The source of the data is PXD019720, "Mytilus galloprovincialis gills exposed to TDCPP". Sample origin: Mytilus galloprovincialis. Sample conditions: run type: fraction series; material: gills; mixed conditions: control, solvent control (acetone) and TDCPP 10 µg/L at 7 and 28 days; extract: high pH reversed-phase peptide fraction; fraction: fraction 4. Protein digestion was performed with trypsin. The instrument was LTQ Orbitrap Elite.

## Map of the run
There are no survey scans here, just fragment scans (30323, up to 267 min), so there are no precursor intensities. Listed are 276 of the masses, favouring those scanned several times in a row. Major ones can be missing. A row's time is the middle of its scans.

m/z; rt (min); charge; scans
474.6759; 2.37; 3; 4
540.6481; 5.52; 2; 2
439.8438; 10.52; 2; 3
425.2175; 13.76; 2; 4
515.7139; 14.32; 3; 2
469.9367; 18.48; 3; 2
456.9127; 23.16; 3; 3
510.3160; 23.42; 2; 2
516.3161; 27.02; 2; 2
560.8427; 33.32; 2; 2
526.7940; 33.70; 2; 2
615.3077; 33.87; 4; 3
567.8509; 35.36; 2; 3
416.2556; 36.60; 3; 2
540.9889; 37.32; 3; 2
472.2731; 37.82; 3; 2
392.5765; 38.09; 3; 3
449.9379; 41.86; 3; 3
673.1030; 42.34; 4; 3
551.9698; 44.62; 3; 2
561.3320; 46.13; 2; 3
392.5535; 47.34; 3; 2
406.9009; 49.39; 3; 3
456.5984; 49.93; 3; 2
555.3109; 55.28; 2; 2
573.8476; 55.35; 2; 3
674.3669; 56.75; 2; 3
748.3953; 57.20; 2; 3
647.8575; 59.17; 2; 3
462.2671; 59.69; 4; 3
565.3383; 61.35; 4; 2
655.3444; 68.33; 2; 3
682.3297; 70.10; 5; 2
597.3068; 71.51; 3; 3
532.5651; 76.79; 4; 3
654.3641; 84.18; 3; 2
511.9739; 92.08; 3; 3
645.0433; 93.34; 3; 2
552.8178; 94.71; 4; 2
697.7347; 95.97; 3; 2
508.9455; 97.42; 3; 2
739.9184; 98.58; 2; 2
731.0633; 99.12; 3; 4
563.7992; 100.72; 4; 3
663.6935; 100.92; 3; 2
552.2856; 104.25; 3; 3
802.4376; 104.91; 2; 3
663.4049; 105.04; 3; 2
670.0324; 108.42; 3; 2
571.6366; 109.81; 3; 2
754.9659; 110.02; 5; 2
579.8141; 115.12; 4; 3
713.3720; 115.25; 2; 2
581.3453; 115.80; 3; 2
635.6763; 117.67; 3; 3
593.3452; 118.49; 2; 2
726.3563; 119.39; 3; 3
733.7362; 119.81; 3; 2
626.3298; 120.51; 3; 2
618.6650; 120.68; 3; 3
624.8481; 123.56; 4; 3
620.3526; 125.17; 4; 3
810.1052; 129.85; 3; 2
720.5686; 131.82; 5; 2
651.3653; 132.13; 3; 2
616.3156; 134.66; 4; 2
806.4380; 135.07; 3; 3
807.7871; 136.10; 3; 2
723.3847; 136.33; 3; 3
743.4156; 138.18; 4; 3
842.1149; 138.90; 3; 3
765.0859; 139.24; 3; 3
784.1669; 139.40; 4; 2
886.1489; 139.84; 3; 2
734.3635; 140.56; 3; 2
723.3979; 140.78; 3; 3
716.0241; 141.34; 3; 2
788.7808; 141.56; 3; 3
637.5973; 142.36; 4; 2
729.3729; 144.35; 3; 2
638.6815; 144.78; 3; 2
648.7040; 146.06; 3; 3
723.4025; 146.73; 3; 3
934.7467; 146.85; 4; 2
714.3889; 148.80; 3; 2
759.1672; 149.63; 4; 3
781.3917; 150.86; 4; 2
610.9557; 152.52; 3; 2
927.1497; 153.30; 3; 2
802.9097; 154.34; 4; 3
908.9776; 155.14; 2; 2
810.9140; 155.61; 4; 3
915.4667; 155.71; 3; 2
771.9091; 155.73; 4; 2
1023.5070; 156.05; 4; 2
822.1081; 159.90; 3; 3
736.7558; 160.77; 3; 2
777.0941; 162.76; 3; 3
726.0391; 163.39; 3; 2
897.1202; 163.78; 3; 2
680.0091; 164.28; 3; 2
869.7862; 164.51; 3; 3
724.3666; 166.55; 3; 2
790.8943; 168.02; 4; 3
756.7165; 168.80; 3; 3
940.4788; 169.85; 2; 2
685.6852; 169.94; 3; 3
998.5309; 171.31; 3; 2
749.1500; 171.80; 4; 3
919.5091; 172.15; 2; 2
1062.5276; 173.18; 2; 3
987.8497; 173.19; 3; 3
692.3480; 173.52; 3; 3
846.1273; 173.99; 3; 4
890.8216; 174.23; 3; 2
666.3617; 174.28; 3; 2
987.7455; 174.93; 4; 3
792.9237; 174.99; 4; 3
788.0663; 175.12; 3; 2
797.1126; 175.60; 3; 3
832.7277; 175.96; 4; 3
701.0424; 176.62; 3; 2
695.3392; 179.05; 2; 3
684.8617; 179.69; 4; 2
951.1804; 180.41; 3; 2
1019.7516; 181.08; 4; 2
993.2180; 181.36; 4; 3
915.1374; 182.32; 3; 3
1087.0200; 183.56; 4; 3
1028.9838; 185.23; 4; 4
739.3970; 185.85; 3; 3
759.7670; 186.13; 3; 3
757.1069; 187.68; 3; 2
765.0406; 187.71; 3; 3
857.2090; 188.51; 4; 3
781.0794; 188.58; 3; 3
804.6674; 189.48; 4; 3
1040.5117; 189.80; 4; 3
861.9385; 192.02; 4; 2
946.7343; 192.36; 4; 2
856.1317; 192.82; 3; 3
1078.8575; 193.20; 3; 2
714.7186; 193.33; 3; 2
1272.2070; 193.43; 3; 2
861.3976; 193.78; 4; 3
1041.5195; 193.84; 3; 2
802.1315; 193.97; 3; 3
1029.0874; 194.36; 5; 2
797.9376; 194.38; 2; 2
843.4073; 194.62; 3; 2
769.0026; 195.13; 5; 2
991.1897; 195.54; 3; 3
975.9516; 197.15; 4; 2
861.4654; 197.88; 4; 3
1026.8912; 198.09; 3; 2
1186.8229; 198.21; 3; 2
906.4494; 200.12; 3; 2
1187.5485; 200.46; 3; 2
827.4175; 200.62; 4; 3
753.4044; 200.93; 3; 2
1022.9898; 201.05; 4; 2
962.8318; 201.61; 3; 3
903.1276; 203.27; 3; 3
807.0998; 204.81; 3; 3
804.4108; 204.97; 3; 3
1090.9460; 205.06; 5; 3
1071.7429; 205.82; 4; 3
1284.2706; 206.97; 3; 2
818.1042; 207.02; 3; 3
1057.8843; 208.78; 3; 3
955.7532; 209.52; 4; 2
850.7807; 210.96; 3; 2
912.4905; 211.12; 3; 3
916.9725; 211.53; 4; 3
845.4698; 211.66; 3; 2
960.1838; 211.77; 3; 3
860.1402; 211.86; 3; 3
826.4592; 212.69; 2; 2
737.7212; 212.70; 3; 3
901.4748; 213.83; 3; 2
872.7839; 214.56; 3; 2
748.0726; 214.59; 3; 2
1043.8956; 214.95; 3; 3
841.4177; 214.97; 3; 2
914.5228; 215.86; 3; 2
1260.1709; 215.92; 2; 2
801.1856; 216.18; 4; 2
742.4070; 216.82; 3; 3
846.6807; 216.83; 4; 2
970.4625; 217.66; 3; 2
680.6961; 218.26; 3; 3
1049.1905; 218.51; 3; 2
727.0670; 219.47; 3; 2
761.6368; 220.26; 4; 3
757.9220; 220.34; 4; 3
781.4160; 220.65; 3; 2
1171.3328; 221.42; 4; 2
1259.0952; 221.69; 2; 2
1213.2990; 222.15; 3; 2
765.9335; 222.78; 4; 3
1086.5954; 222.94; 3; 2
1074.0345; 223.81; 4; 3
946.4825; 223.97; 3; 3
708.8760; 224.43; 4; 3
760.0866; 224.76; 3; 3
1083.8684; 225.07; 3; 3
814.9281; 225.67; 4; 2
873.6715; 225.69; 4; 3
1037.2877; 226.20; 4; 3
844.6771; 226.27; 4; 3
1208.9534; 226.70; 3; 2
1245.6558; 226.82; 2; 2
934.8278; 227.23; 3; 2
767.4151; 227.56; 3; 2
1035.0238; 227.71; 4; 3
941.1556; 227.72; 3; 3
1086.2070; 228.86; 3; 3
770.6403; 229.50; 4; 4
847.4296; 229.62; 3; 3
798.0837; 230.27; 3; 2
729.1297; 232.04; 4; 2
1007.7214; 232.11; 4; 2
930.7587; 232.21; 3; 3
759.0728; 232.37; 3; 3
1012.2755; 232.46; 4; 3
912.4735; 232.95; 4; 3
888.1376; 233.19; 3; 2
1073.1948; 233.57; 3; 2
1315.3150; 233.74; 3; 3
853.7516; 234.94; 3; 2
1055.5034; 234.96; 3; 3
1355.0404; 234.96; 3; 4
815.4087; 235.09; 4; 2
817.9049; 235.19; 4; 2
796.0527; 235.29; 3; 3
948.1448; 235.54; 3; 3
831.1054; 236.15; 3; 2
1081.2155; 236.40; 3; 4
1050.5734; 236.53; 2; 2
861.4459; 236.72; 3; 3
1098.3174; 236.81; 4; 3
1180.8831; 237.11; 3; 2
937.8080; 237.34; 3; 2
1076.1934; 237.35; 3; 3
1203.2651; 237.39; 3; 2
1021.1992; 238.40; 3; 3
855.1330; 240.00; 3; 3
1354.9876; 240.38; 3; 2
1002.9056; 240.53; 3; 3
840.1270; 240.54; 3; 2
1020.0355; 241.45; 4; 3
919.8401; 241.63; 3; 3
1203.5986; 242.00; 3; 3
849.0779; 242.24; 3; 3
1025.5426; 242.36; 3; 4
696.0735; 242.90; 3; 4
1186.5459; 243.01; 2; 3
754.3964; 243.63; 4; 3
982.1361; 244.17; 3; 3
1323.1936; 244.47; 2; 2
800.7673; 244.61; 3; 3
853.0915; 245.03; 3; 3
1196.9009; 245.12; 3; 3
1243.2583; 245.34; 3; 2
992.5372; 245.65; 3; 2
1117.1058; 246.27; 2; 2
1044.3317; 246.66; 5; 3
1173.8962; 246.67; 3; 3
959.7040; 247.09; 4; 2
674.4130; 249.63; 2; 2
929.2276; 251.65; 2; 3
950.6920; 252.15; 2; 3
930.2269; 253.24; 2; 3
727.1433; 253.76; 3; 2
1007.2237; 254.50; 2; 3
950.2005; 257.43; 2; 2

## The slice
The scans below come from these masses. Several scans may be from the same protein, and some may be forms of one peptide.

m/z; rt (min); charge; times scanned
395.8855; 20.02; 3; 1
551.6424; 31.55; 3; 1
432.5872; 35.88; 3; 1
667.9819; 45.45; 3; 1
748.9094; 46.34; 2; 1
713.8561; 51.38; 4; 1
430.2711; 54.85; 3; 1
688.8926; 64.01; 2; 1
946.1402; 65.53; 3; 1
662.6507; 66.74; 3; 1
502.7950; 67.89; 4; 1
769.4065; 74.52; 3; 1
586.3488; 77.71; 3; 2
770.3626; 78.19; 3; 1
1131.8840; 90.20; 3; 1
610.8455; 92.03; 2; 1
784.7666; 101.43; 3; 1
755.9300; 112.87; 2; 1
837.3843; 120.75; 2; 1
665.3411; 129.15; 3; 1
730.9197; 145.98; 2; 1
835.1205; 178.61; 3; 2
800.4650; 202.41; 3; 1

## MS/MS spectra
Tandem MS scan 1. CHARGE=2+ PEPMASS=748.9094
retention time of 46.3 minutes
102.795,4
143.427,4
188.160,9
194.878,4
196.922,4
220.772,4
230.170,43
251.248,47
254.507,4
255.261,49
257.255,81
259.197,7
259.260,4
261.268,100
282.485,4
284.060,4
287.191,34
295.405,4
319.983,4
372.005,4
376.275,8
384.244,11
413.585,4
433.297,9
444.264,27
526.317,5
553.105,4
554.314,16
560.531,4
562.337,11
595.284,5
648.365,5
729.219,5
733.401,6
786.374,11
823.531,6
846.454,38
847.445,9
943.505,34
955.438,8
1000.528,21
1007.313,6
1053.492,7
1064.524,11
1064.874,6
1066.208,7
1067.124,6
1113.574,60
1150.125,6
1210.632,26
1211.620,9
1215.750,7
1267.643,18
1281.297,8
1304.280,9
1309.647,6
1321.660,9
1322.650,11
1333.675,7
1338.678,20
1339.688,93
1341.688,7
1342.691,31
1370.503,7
Possible identities:
* [TMT6plex]-GPP[Oxidation]GPP[Oxidation]GNEGK[TMT6plex] (75%)
Source protein: Collagen, type II, alpha (MGAL_10B034337, A0A8B6FD83), if the peptide is right
Annotation:
ion	m/z
y9+	1113.574
whole tag	230.170
y6+	846.454
b1+	287.191
y7+	943.505
y10+	1210.632
y8+	1000.528
b4+	554.314
b2+	384.244
b9+	1064.524
y3+	562.337
y2+	433.297
y1+	376.275
a1+	259.197
y5+	733.401
a4+	526.317

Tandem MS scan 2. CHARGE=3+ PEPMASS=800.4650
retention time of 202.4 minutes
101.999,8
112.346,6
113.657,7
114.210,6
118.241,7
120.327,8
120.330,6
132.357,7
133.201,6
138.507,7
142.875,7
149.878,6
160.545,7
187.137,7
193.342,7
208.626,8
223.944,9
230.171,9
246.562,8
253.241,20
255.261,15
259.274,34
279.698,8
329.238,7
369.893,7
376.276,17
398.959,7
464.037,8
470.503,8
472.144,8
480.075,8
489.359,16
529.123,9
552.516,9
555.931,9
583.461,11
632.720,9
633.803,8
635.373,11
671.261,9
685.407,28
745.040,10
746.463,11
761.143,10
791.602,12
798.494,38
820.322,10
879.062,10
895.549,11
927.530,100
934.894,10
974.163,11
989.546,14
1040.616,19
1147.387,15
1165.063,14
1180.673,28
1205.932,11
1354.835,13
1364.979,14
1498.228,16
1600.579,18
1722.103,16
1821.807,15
Possible identities:
* [TMT6plex]-VLNELELASLVNEQEIK[TMT6plex] (99%)
Source protein: Uncharacterized protein (MGAL_10B048345, A0A8B6EE40)
Annotation:
ion	m/z
b6+	927.530
b5+	798.494
b4+	685.407
b9-H2O+	1180.673
b7+	1040.616
y1+	376.276
y2+	489.359
y6+	989.546
y4+	746.463
whole tag	230.171
b1+	329.238

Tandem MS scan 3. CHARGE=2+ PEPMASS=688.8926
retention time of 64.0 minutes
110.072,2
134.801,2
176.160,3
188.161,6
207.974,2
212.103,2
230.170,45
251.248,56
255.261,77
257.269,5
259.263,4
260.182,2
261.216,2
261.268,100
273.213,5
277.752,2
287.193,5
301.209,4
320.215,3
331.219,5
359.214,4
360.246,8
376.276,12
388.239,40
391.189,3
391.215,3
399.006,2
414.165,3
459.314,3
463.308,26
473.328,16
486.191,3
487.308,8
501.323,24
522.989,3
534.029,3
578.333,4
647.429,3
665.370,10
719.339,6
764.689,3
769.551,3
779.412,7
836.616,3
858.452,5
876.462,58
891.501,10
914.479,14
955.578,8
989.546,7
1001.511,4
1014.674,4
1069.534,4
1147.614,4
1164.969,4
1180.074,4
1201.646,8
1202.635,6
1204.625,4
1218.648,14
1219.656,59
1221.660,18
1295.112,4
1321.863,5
Possible identities:
* [TMT6plex]-GTLPNSDSK[TMT6plex] (99%)
Source protein: Gamma-glutamyltranspeptidase / glutathione hydrolase (MGAL_10B050111, A0A8B6HFL9)
Annotation:
ion	m/z
y6+	876.462
whole tag	230.170
b2+	388.239
y2+	463.308
b3+	501.323
a3+	473.328
b7+	914.479
y1+	376.276
y4+	665.370
a2+	360.246
y5+	779.412
y7+	989.546
b1+	287.193
y6-H2O+	858.452
y3+	578.333
b8+	1001.511
PNSD internal	414.165

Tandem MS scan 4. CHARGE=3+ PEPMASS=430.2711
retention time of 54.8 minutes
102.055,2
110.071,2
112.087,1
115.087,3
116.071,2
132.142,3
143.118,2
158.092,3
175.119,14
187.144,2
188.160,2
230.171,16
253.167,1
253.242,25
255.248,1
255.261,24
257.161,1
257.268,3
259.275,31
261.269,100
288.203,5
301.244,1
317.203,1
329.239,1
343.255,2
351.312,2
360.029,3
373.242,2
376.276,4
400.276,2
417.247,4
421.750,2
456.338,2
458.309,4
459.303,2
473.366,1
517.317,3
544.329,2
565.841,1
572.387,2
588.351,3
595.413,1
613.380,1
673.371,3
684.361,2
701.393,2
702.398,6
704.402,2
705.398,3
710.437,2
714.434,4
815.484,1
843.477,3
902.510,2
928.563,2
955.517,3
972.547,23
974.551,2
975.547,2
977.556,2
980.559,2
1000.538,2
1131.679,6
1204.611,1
Possible identities: no peptide assigned

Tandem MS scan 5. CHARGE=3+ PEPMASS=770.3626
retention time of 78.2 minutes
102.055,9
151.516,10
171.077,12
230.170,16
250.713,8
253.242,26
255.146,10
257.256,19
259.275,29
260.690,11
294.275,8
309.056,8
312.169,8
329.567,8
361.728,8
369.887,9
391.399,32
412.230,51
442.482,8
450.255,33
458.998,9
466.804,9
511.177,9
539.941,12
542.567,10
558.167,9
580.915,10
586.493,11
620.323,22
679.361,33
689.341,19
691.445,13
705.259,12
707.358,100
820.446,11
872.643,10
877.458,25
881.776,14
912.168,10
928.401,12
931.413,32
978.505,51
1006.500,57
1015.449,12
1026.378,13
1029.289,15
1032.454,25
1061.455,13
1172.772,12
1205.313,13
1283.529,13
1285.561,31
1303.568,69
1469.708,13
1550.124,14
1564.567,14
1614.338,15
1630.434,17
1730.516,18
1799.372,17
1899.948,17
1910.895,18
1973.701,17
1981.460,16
Possible identities:
* [TMT6plex]-GYP[Oxidation]GSIGEP[Oxidation]GTTGEEGETGPR (40%)
Source protein: Collagen, type II, alpha (MGAL_10B034337, A0A8B6FD83), if the peptide is right
Annotation:
ion	m/z
b5+	707.358
y13+	1303.568
b8+	1006.500
y4-H2O+	412.230
a8+	978.505
b2+	450.255
a5+	679.361
y9+	931.413
y13-H2O+	1285.561
y10+	1032.454
b7+	877.458
b4+	620.323
b5-H2O+	689.341
whole tag	230.170
P[Oxidation]G internal	171.077
y10-NH3+	1015.449
b6+	820.446
y2-NH3+	255.146
imm(E)	102.055
y3-NH3+	312.169

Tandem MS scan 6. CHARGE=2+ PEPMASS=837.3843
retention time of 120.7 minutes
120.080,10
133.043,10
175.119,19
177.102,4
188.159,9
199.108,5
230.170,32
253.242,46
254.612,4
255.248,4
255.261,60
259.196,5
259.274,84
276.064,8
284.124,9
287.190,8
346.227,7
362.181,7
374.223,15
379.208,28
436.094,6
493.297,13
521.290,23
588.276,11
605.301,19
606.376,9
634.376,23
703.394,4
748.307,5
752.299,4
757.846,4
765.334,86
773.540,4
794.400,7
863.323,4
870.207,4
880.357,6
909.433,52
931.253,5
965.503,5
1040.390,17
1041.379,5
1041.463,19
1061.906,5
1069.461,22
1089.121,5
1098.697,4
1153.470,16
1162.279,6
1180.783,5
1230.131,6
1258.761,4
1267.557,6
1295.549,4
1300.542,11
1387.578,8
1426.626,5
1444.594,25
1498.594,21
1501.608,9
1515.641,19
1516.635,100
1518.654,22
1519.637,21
Possible identities:
* [TMT6plex]-GSFIC[Carbamidomethyl]DC[Carbamidomethyl]PEGFR (99%)
Source protein: Fibulin-1 (MGAL_10B031799, A0A8B6GX54)
Annotation:
ion	m/z
y6+	765.334
b6+	909.433
whole tag	230.170
y3+	379.208
b4+	634.376
b3+	521.290
b7+	1069.461
a7+	1041.463
y1+	175.119
y5+	605.301
y8+	1040.390
y9+	1153.470
b2+	374.223
a3+	493.297
y5-NH3+	588.276
y10+	1300.542
imm(C(cam))	133.043
imm(F)	120.080
a4+	606.376
PEG internal	284.124
y11+	1387.578
b1+	287.190
C[Carbamidomethyl]D internal	276.064
a2+	346.227
b5+	794.400
y3-NH3+	362.181
a9+	1267.557
y7+	880.357
C[Carbamidomethyl]DC[Carbamidomethyl] internal	436.094
a1+	259.196
y6-NH3+	748.307
b9+	1295.549
y7-NH3+	863.323

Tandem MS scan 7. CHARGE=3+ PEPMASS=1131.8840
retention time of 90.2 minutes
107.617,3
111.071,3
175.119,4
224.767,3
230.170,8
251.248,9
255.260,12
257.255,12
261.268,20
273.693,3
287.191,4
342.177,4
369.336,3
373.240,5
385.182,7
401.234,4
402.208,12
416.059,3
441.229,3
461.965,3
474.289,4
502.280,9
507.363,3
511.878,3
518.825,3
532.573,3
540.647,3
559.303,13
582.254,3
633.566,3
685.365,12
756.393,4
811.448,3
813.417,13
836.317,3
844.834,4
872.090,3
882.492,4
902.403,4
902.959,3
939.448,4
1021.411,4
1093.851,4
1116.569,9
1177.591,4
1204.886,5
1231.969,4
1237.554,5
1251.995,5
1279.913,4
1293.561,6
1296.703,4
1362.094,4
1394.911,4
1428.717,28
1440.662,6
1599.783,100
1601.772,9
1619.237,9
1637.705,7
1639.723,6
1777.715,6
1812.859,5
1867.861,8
Possible identities:
* [TMT6plex]-GNTGPP[Oxidation]GATGEAGGRGPDGNP[Oxidation]GAAGFVGAP[Oxidation]GIP[Oxidation]GGR (35%)
Source protein: Collagen, type II, alpha (MGAL_10B034337, A0A8B6FD83), if the peptide is right
Annotation:
ion	m/z
y18+	1599.783
y16+	1428.717
y9+	813.417
b4+	559.303
y7+	685.365
y4+	402.208
b3+	502.280
y12+	1116.569
whole tag	230.170
y4-NH3+	385.182
a2+	373.240
b2+	401.234
y1+	175.119
y8+	756.393
a3+	474.289
b1+	287.191

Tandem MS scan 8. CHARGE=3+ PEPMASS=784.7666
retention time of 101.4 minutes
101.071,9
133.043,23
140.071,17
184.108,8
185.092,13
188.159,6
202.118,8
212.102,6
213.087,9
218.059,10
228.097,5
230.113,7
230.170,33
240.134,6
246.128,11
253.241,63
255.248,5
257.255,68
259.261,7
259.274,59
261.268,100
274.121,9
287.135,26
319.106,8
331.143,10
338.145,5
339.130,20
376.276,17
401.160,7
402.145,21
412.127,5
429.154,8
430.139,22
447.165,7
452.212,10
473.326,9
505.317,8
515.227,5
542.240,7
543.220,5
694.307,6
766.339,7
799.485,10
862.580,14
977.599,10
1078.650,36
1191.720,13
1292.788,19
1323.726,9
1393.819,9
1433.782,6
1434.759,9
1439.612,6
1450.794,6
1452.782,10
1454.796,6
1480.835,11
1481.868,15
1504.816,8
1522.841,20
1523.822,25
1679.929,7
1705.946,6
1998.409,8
Possible identities: no reliable match

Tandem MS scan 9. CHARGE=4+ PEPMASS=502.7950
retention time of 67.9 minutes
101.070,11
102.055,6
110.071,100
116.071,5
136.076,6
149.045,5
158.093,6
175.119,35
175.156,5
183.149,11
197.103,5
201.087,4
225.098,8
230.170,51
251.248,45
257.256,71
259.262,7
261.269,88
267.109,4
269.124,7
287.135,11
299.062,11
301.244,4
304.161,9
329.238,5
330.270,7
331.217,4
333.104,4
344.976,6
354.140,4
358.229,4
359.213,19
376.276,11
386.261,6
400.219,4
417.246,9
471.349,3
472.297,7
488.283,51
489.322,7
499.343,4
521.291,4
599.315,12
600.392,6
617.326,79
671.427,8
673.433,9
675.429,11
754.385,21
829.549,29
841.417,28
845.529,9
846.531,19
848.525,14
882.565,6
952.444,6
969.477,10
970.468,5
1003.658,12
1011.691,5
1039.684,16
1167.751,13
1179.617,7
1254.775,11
Possible identities:
* [TMT6plex]-E[Methyl]VK[TMT6plex]PIQSHEAIER (50%)
Source protein: Collagen, type II, alpha (MGAL_10B034337, A0A8B6FD83), if the peptide is right
Annotation:
ion	m/z
imm(H)	110.071
y5+	617.326
y4+	488.283
whole tag	230.170
y1+	175.119
b3+	829.549
y7+	841.417
y6+	754.385
b5+	1039.684
b6+	1167.751
y5-H2O+	599.315
b7+	1254.775
y2-NH3+	287.135
imm(Q)	101.070
y8+	969.477
y2+	304.161
y3+	417.246
SH internal	225.098
b2+	472.297
y10+	1179.617
y8-NH3+	952.444
imm(E)	102.055
y1-NH3+	158.093
a5+	1011.691
SH-CO internal	197.103
HE internal	267.109
EA internal	201.087
SHE internal	354.140
y3-NH3+	400.219

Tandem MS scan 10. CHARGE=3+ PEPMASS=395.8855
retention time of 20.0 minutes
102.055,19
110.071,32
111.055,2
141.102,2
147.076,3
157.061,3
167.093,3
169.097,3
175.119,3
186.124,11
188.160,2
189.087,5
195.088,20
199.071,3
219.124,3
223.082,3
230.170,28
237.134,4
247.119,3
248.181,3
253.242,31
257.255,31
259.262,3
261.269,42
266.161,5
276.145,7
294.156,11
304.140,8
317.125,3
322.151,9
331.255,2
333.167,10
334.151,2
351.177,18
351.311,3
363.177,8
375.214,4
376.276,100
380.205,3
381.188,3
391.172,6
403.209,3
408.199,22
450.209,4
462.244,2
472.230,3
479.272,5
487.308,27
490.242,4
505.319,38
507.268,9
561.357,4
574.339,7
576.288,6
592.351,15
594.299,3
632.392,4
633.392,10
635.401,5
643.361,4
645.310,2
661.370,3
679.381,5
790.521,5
Possible identities:
* NVHGVSSEK[TMT6plex] (99%)
Source protein: Sperm-associated antigen 8 (MGAL_10B089814, A0A8B6HUQ2)
Annotation:
ion	m/z
y1+	376.276
y2+	505.319
imm(H)	110.071
whole tag	230.170
y2-H2O+	487.308
b4+	408.199
HG internal	195.088
imm(E)	102.055
b3+	351.177
y3+	592.351
VHG internal	294.156
a2+	186.124
b3-H2O+	333.167
b5+	507.268
y3-H2O+	574.339
b4-NH3+	391.172
b6-H2O+	576.288
a5+	479.272
y4+	679.381
b5-NH3+	490.242
VH internal	237.134
HG-CO internal	167.093
a4+	380.205
HGVS internal	381.188
b6+	594.299
y4-H2O+	661.370
b3-NH3+	334.151

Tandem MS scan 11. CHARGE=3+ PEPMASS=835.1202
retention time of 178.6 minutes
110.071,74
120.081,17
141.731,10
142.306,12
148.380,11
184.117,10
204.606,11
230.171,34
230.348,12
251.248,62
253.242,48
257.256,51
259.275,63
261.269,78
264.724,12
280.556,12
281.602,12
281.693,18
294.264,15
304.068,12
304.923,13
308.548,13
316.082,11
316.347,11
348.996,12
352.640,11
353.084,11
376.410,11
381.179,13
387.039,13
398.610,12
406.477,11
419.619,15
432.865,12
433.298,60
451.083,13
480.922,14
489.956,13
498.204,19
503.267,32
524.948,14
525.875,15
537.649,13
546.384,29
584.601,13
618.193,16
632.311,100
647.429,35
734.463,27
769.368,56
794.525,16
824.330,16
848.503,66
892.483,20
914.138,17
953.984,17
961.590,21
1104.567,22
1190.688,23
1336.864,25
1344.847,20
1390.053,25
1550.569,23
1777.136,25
Possible identities:
* [TMT6plex]-GTDEHFGLEVDIINSTLGK[TMT6plex] (99%)
Source protein: Glycine C-acetyltransferase (MGAL_10B034623, A0A8B6GJF2)
Annotation:
ion	m/z
b4+	632.311
imm(H)	110.071
y6+	848.503
y2+	433.298
b5+	769.368
y4+	647.429
whole tag	230.171
b3+	503.267
y3+	546.384
y5+	734.463
y7+	961.590
imm(F)	120.081

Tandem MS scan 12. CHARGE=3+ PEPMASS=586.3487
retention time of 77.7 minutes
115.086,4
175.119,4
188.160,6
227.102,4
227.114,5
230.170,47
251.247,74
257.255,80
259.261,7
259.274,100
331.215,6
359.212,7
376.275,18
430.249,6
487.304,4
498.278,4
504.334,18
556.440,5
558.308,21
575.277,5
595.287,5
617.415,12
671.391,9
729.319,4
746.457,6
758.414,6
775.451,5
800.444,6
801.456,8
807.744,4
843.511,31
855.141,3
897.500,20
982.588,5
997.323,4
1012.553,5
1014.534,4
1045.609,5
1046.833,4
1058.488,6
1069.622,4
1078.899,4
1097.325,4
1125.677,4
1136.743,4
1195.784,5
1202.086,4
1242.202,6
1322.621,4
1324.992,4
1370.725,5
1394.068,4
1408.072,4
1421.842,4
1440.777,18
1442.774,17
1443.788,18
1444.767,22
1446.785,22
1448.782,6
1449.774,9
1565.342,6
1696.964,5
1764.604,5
Possible identities:
* [TMT6plex]-EAQLSRPEIQK[TMT6plex] (99%)
Source protein: Uncharacterized protein (MGAL_10B048345, A0A8B6EE40)
Annotation:
ion	m/z
whole tag	230.170
y5+	843.511
b3+	558.308
b6-NH3+	897.500
y2+	504.334
y1+	376.275
y3+	617.415
b4+	671.391
b1+	359.212
y4+	746.457
b2+	430.249
a1+	331.215
y6-NH3+	982.588
y7-NH3+	1069.622
y2-NH3+	487.304

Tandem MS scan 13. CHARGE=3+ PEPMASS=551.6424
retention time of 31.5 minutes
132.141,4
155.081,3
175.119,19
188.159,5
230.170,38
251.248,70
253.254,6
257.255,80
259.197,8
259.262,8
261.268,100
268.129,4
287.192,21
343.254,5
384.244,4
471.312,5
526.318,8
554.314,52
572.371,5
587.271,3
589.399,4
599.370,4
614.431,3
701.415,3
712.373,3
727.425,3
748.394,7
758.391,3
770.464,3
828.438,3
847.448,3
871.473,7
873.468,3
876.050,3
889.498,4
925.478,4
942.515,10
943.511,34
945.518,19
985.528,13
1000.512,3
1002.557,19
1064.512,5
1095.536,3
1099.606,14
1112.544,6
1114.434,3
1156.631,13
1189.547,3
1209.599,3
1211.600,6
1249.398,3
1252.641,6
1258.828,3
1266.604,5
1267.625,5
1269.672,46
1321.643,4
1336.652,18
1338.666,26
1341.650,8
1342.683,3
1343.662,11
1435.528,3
Possible identities:
* [TMT6plex]-GPP[Oxidation]GPP[Oxidation]GNEGK[TMT6plex]R (75%)
Source protein: Collagen, type II, alpha (MGAL_10B034337, A0A8B6FD83), if the peptide is right
Annotation:
ion	m/z
b4+	554.314
y10+	1269.672
whole tag	230.170
b1+	287.192
y7+	1002.557
y1+	175.119
y8+	1099.606
y7-NH3+	985.528
y9+	1156.631
a4+	526.318
a1+	259.197
y10-NH3+	1252.641
b9+	1064.512
y3-NH3+	572.371
PP[Oxidation]G internal	268.129
y3+	589.399
y6+	889.498
b2+	384.244
y4-NH3+	701.415
P[Oxidation]GNEGK[TMT6plex] internal	828.438

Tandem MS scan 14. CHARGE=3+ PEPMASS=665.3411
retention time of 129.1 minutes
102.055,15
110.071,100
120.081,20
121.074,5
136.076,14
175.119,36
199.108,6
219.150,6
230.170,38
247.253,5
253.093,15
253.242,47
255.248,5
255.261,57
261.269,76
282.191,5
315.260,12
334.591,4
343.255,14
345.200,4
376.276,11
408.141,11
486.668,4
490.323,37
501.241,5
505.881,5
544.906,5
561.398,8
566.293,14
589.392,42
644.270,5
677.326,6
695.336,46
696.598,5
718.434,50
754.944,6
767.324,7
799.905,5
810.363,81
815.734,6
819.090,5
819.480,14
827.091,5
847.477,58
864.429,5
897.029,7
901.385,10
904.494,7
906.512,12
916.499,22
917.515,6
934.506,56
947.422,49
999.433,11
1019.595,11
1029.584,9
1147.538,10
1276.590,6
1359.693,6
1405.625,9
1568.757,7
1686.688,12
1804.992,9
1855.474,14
Possible identities:
* [TMT6plex]-LFVEESIHDEYVER (99%)
Source protein: Formyltetrahydrofolate dehydrogenase (MGAL_10B056809, A0A8B6EE15)
Annotation:
ion	m/z
imm(H)	110.071
y6+	810.363
b5+	847.477
b6+	934.506
b4+	718.434
y7+	947.422
y5+	695.336
b3+	589.392
whole tag	230.170
b2+	490.323
y1+	175.119
b6-H2O+	916.499
imm(F)	120.081
imm(E)	102.055
HD internal	253.093
b1+	343.255
a5+	819.480
y4+	566.293
imm(Y)	136.076
a1+	315.260
a6+	906.512
DEY internal	408.141
y9+	1147.538
y11+	1405.625
b7-H2O+	1029.584
a3+	561.398
y5-H2O+	677.326
y10+	1276.590

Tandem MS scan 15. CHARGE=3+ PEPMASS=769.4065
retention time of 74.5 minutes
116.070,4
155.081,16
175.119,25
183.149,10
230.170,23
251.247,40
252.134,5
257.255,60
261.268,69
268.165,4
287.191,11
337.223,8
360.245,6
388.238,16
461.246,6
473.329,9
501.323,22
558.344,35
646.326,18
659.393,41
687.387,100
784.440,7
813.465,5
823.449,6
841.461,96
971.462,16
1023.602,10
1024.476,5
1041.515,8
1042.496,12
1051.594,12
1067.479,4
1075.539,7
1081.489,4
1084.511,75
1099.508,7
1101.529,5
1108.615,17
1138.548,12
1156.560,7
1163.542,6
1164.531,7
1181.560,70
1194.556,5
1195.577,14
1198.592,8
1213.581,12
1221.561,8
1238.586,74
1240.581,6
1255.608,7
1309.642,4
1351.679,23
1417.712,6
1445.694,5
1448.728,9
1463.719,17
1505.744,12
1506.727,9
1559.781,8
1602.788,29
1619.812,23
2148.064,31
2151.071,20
Possible identities:
* [TMT6plex]-GTLGEPGPLGPP[Oxidation]GERGQTGQR (75%)
Source protein: Collagen, type II, alpha (MGAL_10B034337, A0A8B6FD83), if the peptide is right
Annotation:
ion	m/z
b5+	687.387
b7+	841.461
y10-NH3+	1084.511
y12-NH3+	1238.586
y11-NH3+	1181.560
a5+	659.393
b4+	558.344
y16-NH3+	1602.788
y1+	175.119
whole tag	230.170
y16+	1619.812
y13-NH3+	1351.679
b3+	501.323
y6+	646.326
b10+	1108.615
PG internal	155.081
y9-NH3+	971.462
b2+	388.238
y15-NH3+	1505.744
b9+	1051.594
b1+	287.191
a9+	1023.602
y14-NH3+	1448.728
a3+	473.329
y11+	1198.592
b6+	784.440
y12+	1255.608
b7-H2O+	823.449
y4+	461.246
a2+	360.245
PGP internal	252.134
a7+	813.465
y10+	1101.529
GPL internal	268.165

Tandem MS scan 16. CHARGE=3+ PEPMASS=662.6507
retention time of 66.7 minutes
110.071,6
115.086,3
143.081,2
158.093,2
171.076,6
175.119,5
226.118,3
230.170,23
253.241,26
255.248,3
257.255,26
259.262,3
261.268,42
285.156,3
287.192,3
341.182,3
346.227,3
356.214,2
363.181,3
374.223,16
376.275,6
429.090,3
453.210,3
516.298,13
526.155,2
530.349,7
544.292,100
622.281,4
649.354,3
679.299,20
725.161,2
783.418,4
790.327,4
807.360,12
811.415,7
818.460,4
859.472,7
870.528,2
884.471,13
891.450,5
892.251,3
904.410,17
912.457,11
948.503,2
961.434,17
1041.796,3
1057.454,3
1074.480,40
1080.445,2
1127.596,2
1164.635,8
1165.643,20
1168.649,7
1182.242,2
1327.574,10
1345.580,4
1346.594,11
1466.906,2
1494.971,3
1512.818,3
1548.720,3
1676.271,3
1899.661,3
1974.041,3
Possible identities:
* [TMT6plex]-GSP[Oxidation]GPP[Oxidation]GTP[Oxidation]GPQGMQGMR (70%)
Source protein: Collagen, type II, alpha (MGAL_10B034337, A0A8B6FD83), if the peptide is right
Annotation:
ion	m/z
b4+	544.292
y10+	1074.480
whole tag	230.170
y6+	679.299
y9+	961.434
y8+	904.410
b2+	374.223
a4+	516.298
a8+	884.471
y7+	807.360
b8+	912.457
y13-H2O+	1327.574
b7+	811.415
P[Oxidation]G internal	171.076
y1+	175.119
a7+	783.418
y7-NH3+	790.327
y5+	622.281
PQ internal	226.118
y3+	363.181
b1+	287.192
y10-NH3+	1057.454
a2+	346.227
P[Oxidation]GPQG internal	453.210
P[Oxidation]G-CO internal	143.081
b2-H2O+	356.214
y1-NH3+	158.093

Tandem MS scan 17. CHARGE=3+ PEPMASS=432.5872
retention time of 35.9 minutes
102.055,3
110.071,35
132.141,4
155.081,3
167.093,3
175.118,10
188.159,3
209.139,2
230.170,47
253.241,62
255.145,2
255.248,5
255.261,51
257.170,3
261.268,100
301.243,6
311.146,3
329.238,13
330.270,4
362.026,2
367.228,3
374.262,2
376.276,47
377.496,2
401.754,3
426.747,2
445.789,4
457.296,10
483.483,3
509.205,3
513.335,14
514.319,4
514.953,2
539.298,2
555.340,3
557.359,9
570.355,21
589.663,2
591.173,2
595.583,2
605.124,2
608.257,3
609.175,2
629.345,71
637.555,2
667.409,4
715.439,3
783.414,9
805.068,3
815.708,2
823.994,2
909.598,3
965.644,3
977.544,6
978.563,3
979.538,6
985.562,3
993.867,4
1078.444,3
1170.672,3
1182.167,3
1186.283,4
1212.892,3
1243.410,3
Possible identities:
* [TMT6plex]-VQGDPGHK[TMT6plex] (99%)
Source protein: UspA domain-containing protein (MGAL_10B012142, A0A8B6G5T5)
Annotation:
ion	m/z
b4+	629.345
y1+	376.276
whole tag	230.170
imm(H)	110.071
y3+	570.355
y2+	513.335
b1+	329.238
b2+	457.296
b6+	783.414
a1+	301.243
b3+	514.319
y4+	667.409
y2++	257.170

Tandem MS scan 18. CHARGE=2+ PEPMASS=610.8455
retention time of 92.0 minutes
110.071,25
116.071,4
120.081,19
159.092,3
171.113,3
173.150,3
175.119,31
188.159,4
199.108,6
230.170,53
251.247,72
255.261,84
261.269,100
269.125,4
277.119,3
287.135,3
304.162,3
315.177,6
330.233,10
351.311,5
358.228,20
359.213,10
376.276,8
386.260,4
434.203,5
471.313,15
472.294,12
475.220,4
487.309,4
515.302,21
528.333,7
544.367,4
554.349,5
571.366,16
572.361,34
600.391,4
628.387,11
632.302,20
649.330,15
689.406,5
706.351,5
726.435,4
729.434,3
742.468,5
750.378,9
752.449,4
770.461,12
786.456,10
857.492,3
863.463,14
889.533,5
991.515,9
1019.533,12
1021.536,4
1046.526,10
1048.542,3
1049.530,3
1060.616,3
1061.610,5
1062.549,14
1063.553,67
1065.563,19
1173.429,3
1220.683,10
Possible identities:
* [TMT6plex]-QLTPTFER (99%)
Source protein: Uncharacterized protein (MGAL_10B048345, A0A8B6EE40)
Annotation:
ion	m/z
whole tag	230.170
b3+	572.361
y1+	175.119
b1+	358.228
y5-NH3+	632.302
imm(F)	120.081
y5+	649.330
b2+	471.313
y7+	863.463
b5+	770.461
a1+	330.233
parent+	1220.683
y6+	750.378
a5+	742.468
b3-H2O+	554.349
y3-NH3+	434.203
b5-H2O+	752.449
PTFE internal	475.220
a3+	544.367
y2-NH3+	287.135
y2+	304.162

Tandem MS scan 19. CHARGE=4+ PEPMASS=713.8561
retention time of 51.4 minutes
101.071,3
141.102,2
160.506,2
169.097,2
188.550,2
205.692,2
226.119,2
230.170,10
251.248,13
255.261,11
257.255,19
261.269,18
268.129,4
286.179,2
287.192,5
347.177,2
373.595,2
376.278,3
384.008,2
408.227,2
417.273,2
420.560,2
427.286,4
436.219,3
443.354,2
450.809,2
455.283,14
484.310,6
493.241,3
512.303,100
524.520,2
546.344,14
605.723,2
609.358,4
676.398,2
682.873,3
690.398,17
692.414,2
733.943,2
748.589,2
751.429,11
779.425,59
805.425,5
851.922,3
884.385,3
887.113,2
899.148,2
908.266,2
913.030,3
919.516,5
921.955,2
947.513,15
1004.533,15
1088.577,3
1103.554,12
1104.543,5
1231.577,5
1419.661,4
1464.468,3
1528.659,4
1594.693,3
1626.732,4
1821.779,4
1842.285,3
Possible identities:
* [TMT6plex]-GPAGPP[Oxidation]GPAGM[Oxidation]QGEAGRP[Oxidation]GQDGSP[Oxidation]GK[TMT6plex] (70%)
Source protein: Collagen, type II, alpha (MGAL_10B034337, A0A8B6FD83), if the peptide is right
Annotation:
ion	m/z
b4+	512.303
b7+	779.425
y5+	690.398
b9+	947.513
b10+	1004.533
y3+	546.344
b3+	455.283
y9+	1103.554
a7+	751.429
whole tag	230.170
a4+	484.310
b1+	287.192
a9+	919.516
y6+	805.425
a3+	427.286
GPP[Oxidation] internal	268.129
b5+	609.358
y1+	376.278
imm(Q)	101.071
PAGPP[Oxidation]G internal	493.241
PAGPP[Oxidation] internal	436.219
PA-CO internal	141.102
PAG internal	226.119
y10+++	420.560
PA internal	169.097

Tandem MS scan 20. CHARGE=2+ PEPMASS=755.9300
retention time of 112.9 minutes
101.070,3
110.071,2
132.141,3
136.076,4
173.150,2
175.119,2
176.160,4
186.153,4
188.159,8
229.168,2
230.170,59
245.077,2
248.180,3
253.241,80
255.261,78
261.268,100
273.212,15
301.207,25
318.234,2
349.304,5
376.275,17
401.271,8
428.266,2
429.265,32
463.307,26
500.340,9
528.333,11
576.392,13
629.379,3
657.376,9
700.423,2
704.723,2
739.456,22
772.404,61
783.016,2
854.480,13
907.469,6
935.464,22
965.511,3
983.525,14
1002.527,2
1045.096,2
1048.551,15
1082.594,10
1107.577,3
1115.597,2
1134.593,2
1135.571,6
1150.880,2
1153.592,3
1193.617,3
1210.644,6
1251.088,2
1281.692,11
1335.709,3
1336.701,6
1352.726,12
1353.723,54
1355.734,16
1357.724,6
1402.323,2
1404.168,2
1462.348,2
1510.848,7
Possible identities:
* [TMT6plex]-AQVEDYISK[TMT6plex] (99%)
Source protein: thioredoxin-disulfide reductase (NADPH) (MGAL_10B081828, A0A8B6BUY9)
Annotation:
ion	m/z
b5+	772.404
whole tag	230.170
b2+	429.265
y2+	463.307
b1+	301.207
b6+	935.464
y4+	739.456
y1+	376.275
b7+	1048.551
a1+	273.212
y6+	983.525
y3+	576.392
y5+	854.480
b3+	528.333
y7+	1082.594
b4+	657.376
a3+	500.340
a2+	401.271
parent+	1510.848
a6+	907.469
y8+	1210.644
imm(Y)	136.076
y6-H2O+	965.511
a4+	629.379
y8-NH3+	1193.617
imm(Q)	101.070
ED internal	245.077

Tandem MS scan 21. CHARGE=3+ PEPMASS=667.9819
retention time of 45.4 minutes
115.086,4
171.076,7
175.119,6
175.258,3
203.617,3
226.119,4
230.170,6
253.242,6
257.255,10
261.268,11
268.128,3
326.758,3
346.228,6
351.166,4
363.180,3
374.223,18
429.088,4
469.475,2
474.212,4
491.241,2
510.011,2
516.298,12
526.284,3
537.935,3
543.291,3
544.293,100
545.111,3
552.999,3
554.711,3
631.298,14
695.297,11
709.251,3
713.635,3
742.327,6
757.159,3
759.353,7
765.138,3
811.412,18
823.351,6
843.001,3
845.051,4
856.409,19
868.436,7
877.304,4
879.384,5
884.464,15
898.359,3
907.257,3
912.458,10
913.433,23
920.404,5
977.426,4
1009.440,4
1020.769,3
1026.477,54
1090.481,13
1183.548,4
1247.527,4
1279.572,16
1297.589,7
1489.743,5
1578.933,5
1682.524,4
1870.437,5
Possible identities:
* [TMT6plex]-GSP[Oxidation]GPP[Oxidation]GTP[Oxidation]GPQGM[Oxidation]QGMR (70%)
Source protein: Collagen, type II, alpha (MGAL_10B034337, A0A8B6FD83), if the peptide is right
Annotation:
ion	m/z
b4+	544.293
y10-CH4SO+	1026.477
y9-CH4SO+	913.433
y8-CH4SO+	856.409
b7+	811.412
b2+	374.223
a8+	884.464
y6-CH4SO+	631.298
y10+	1090.481
a4+	516.298
y6+	695.297
b8+	912.458
y13-CH4SO+	1297.589
y7-CH4SO+	759.353
y7+	823.351
a2+	346.228
whole tag	230.170
y1+	175.119
y8+	920.404
y9+	977.426
y4-NH3+	474.212
b4-H2O+	526.284
y3+	363.180
P[Oxidation]GP internal	268.128
y4+	491.241

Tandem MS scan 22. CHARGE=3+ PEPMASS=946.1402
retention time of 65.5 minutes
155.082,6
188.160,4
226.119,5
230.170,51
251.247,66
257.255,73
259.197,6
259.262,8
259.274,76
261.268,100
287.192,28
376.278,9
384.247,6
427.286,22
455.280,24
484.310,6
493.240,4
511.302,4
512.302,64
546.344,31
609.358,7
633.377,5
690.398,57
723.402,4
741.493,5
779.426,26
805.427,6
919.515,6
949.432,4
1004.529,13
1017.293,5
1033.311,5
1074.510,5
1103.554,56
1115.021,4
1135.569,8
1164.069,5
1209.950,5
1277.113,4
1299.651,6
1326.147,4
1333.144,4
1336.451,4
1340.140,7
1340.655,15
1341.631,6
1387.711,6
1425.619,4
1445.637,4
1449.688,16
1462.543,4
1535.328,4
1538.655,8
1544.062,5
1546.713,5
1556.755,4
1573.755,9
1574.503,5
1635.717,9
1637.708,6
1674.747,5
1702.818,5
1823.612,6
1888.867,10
Possible identities:
* [TMT6plex]-GPAGPP[Oxidation]GPAGMQGEAGRP[Oxidation]GQDGSP[Oxidation]GK[TMT6plex] (75%)
Source protein: Collagen, type II, alpha (MGAL_10B034337, A0A8B6FD83), if the peptide is right
Annotation:
ion	m/z
b4+	512.302
y5+	690.398
y9+	1103.554
whole tag	230.170
y3+	546.344
b1+	287.192
b7+	779.426
b3+	455.280
a3+	427.286
b14+	1449.688
b10+	1004.529
y14+	1573.755
y1+	376.278
b11+	1135.569
b5+	609.358
b2+	384.247
a4+	484.310
y12+	1387.711
y6+	805.427
y11-NH3+	1299.651
GP internal	155.082
a1+	259.197
PAG internal	226.119
y4+	633.377
y14-NH3+	1556.755
PAGPP[Oxidation]G internal	493.240

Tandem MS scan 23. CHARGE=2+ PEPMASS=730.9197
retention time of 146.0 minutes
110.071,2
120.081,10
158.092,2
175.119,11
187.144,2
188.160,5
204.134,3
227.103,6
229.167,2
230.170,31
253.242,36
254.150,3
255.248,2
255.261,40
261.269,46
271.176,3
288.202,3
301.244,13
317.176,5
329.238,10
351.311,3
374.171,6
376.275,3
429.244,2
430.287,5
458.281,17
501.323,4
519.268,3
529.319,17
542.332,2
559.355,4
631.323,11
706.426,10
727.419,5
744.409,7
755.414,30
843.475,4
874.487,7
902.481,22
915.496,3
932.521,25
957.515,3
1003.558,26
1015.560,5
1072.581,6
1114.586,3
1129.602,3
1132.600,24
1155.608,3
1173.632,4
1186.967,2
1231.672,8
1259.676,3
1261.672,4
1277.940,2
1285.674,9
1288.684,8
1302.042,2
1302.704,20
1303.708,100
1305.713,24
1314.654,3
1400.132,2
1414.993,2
Possible identities:
* [TMT6plex]-VEAPEFLGTIR (99%)
Source protein: Uncharacterized protein (MGAL_10B048345, A0A8B6EE40)
Annotation:
ion	m/z
whole tag	230.170
b5+	755.414
y9+	1003.558
y8+	932.521
y10+	1132.600
b6+	902.481
b3+	529.319
b2+	458.281
a1+	301.244
y1+	175.119
y6+	706.426
imm(F)	120.081
b1+	329.238
a6+	874.487
PEF internal	374.171
b8+	1072.581
b7+	1015.560
a2+	430.287
a5+	727.419
a3+	501.323
y5+	559.355
b9+	1173.632
y10-H2O+	1114.586
y2-NH3+	271.176
y8-NH3+	915.496
y2+	288.202
y1-NH3+	158.092
y4-NH3+	429.244
y5-NH3+	542.332

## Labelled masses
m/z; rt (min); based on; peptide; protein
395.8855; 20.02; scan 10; NVHGVSSEK[TMT6plex]; Sperm-associated antigen 8 (A0A8B6HUQ2)
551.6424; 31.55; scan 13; [TMT6plex]-GPP[Oxidation]GPP[Oxidation]GNEGK[TMT6plex]R (uncertain); Collagen, type II, alpha (A0A8B6FD83), if the peptide is right
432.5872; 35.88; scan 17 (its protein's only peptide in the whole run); [TMT6plex]-VQGDPGHK[TMT6plex]; UspA domain-containing protein (A0A8B6G5T5) (rests on one peptide)
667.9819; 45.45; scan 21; [TMT6plex]-GSP[Oxidation]GPP[Oxidation]GTP[Oxidation]GPQGM[Oxidation]QGMR (uncertain); Collagen, type II, alpha (A0A8B6FD83), if the peptide is right
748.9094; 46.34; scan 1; [TMT6plex]-GPP[Oxidation]GPP[Oxidation]GNEGK[TMT6plex] (uncertain); Collagen, type II, alpha (A0A8B6FD83), if the peptide is right
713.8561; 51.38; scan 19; [TMT6plex]-GPAGPP[Oxidation]GPAGM[Oxidation]QGEAGRP[Oxidation]GQDGSP[Oxidation]GK[TMT6plex] (uncertain); Collagen, type II, alpha (A0A8B6FD83), if the peptide is right
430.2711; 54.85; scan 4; unknown; -
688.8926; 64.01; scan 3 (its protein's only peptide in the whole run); [TMT6plex]-GTLPNSDSK[TMT6plex]; Gamma-glutamyltranspeptidase / glutathione hydrolase (A0A8B6HFL9) (rests on one peptide)
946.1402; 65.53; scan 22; [TMT6plex]-GPAGPP[Oxidation]GPAGMQGEAGRP[Oxidation]GQDGSP[Oxidation]GK[TMT6plex] (uncertain); Collagen, type II, alpha (A0A8B6FD83), if the peptide is right
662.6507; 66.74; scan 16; [TMT6plex]-GSP[Oxidation]GPP[Oxidation]GTP[Oxidation]GPQGMQGMR (uncertain); Collagen, type II, alpha (A0A8B6FD83), if the peptide is right
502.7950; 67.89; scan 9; [TMT6plex]-E[Methyl]VK[TMT6plex]PIQSHEAIER (uncertain); Collagen, type II, alpha (A0A8B6FD83), if the peptide is right
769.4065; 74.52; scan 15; [TMT6plex]-GTLGEPGPLGPP[Oxidation]GERGQTGQR (uncertain); Collagen, type II, alpha (A0A8B6FD83), if the peptide is right
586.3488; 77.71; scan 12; [TMT6plex]-EAQLSRPEIQK[TMT6plex]; Uncharacterized protein (A0A8B6EE40)
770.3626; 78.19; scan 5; [TMT6plex]-GYP[Oxidation]GSIGEP[Oxidation]GTTGEEGETGPR (only a guess); Collagen, type II, alpha (A0A8B6FD83), if the peptide is right
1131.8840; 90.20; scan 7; [TMT6plex]-GNTGPP[Oxidation]GATGEAGGRGPDGNP[Oxidation]GAAGFVGAP[Oxidation]GIP[Oxidation]GGR (only a guess); Collagen, type II, alpha (A0A8B6FD83), if the peptide is right
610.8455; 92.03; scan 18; [TMT6plex]-QLTPTFER; Uncharacterized protein (A0A8B6EE40)
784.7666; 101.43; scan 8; unknown; -
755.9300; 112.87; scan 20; [TMT6plex]-AQVEDYISK[TMT6plex]; thioredoxin-disulfide reductase (NADPH) (A0A8B6BUY9)
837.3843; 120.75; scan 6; [TMT6plex]-GSFIC[Carbamidomethyl]DC[Carbamidomethyl]PEGFR; Fibulin-1 (A0A8B6GX54)
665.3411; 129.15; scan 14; [TMT6plex]-LFVEESIHDEYVER; Formyltetrahydrofolate dehydrogenase (A0A8B6EE15)
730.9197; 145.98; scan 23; [TMT6plex]-VEAPEFLGTIR; Uncharacterized protein (A0A8B6EE40)
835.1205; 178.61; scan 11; [TMT6plex]-GTDEHFGLEVDIINSTLGK[TMT6plex]; Glycine C-acetyltransferase (A0A8B6GJF2)
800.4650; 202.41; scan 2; [TMT6plex]-VLNELELASLVNEQEIK[TMT6plex]; Uncharacterized protein (A0A8B6EE40)

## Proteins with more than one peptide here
- Scans 2, 12, 18 and 23: 4 peptides of Uncharacterized protein (MGAL_10B048345, A0A8B6EE40). These scans cover residues 298-308, 411-418, 482-492 and 1069-1085 of its 1121 residues.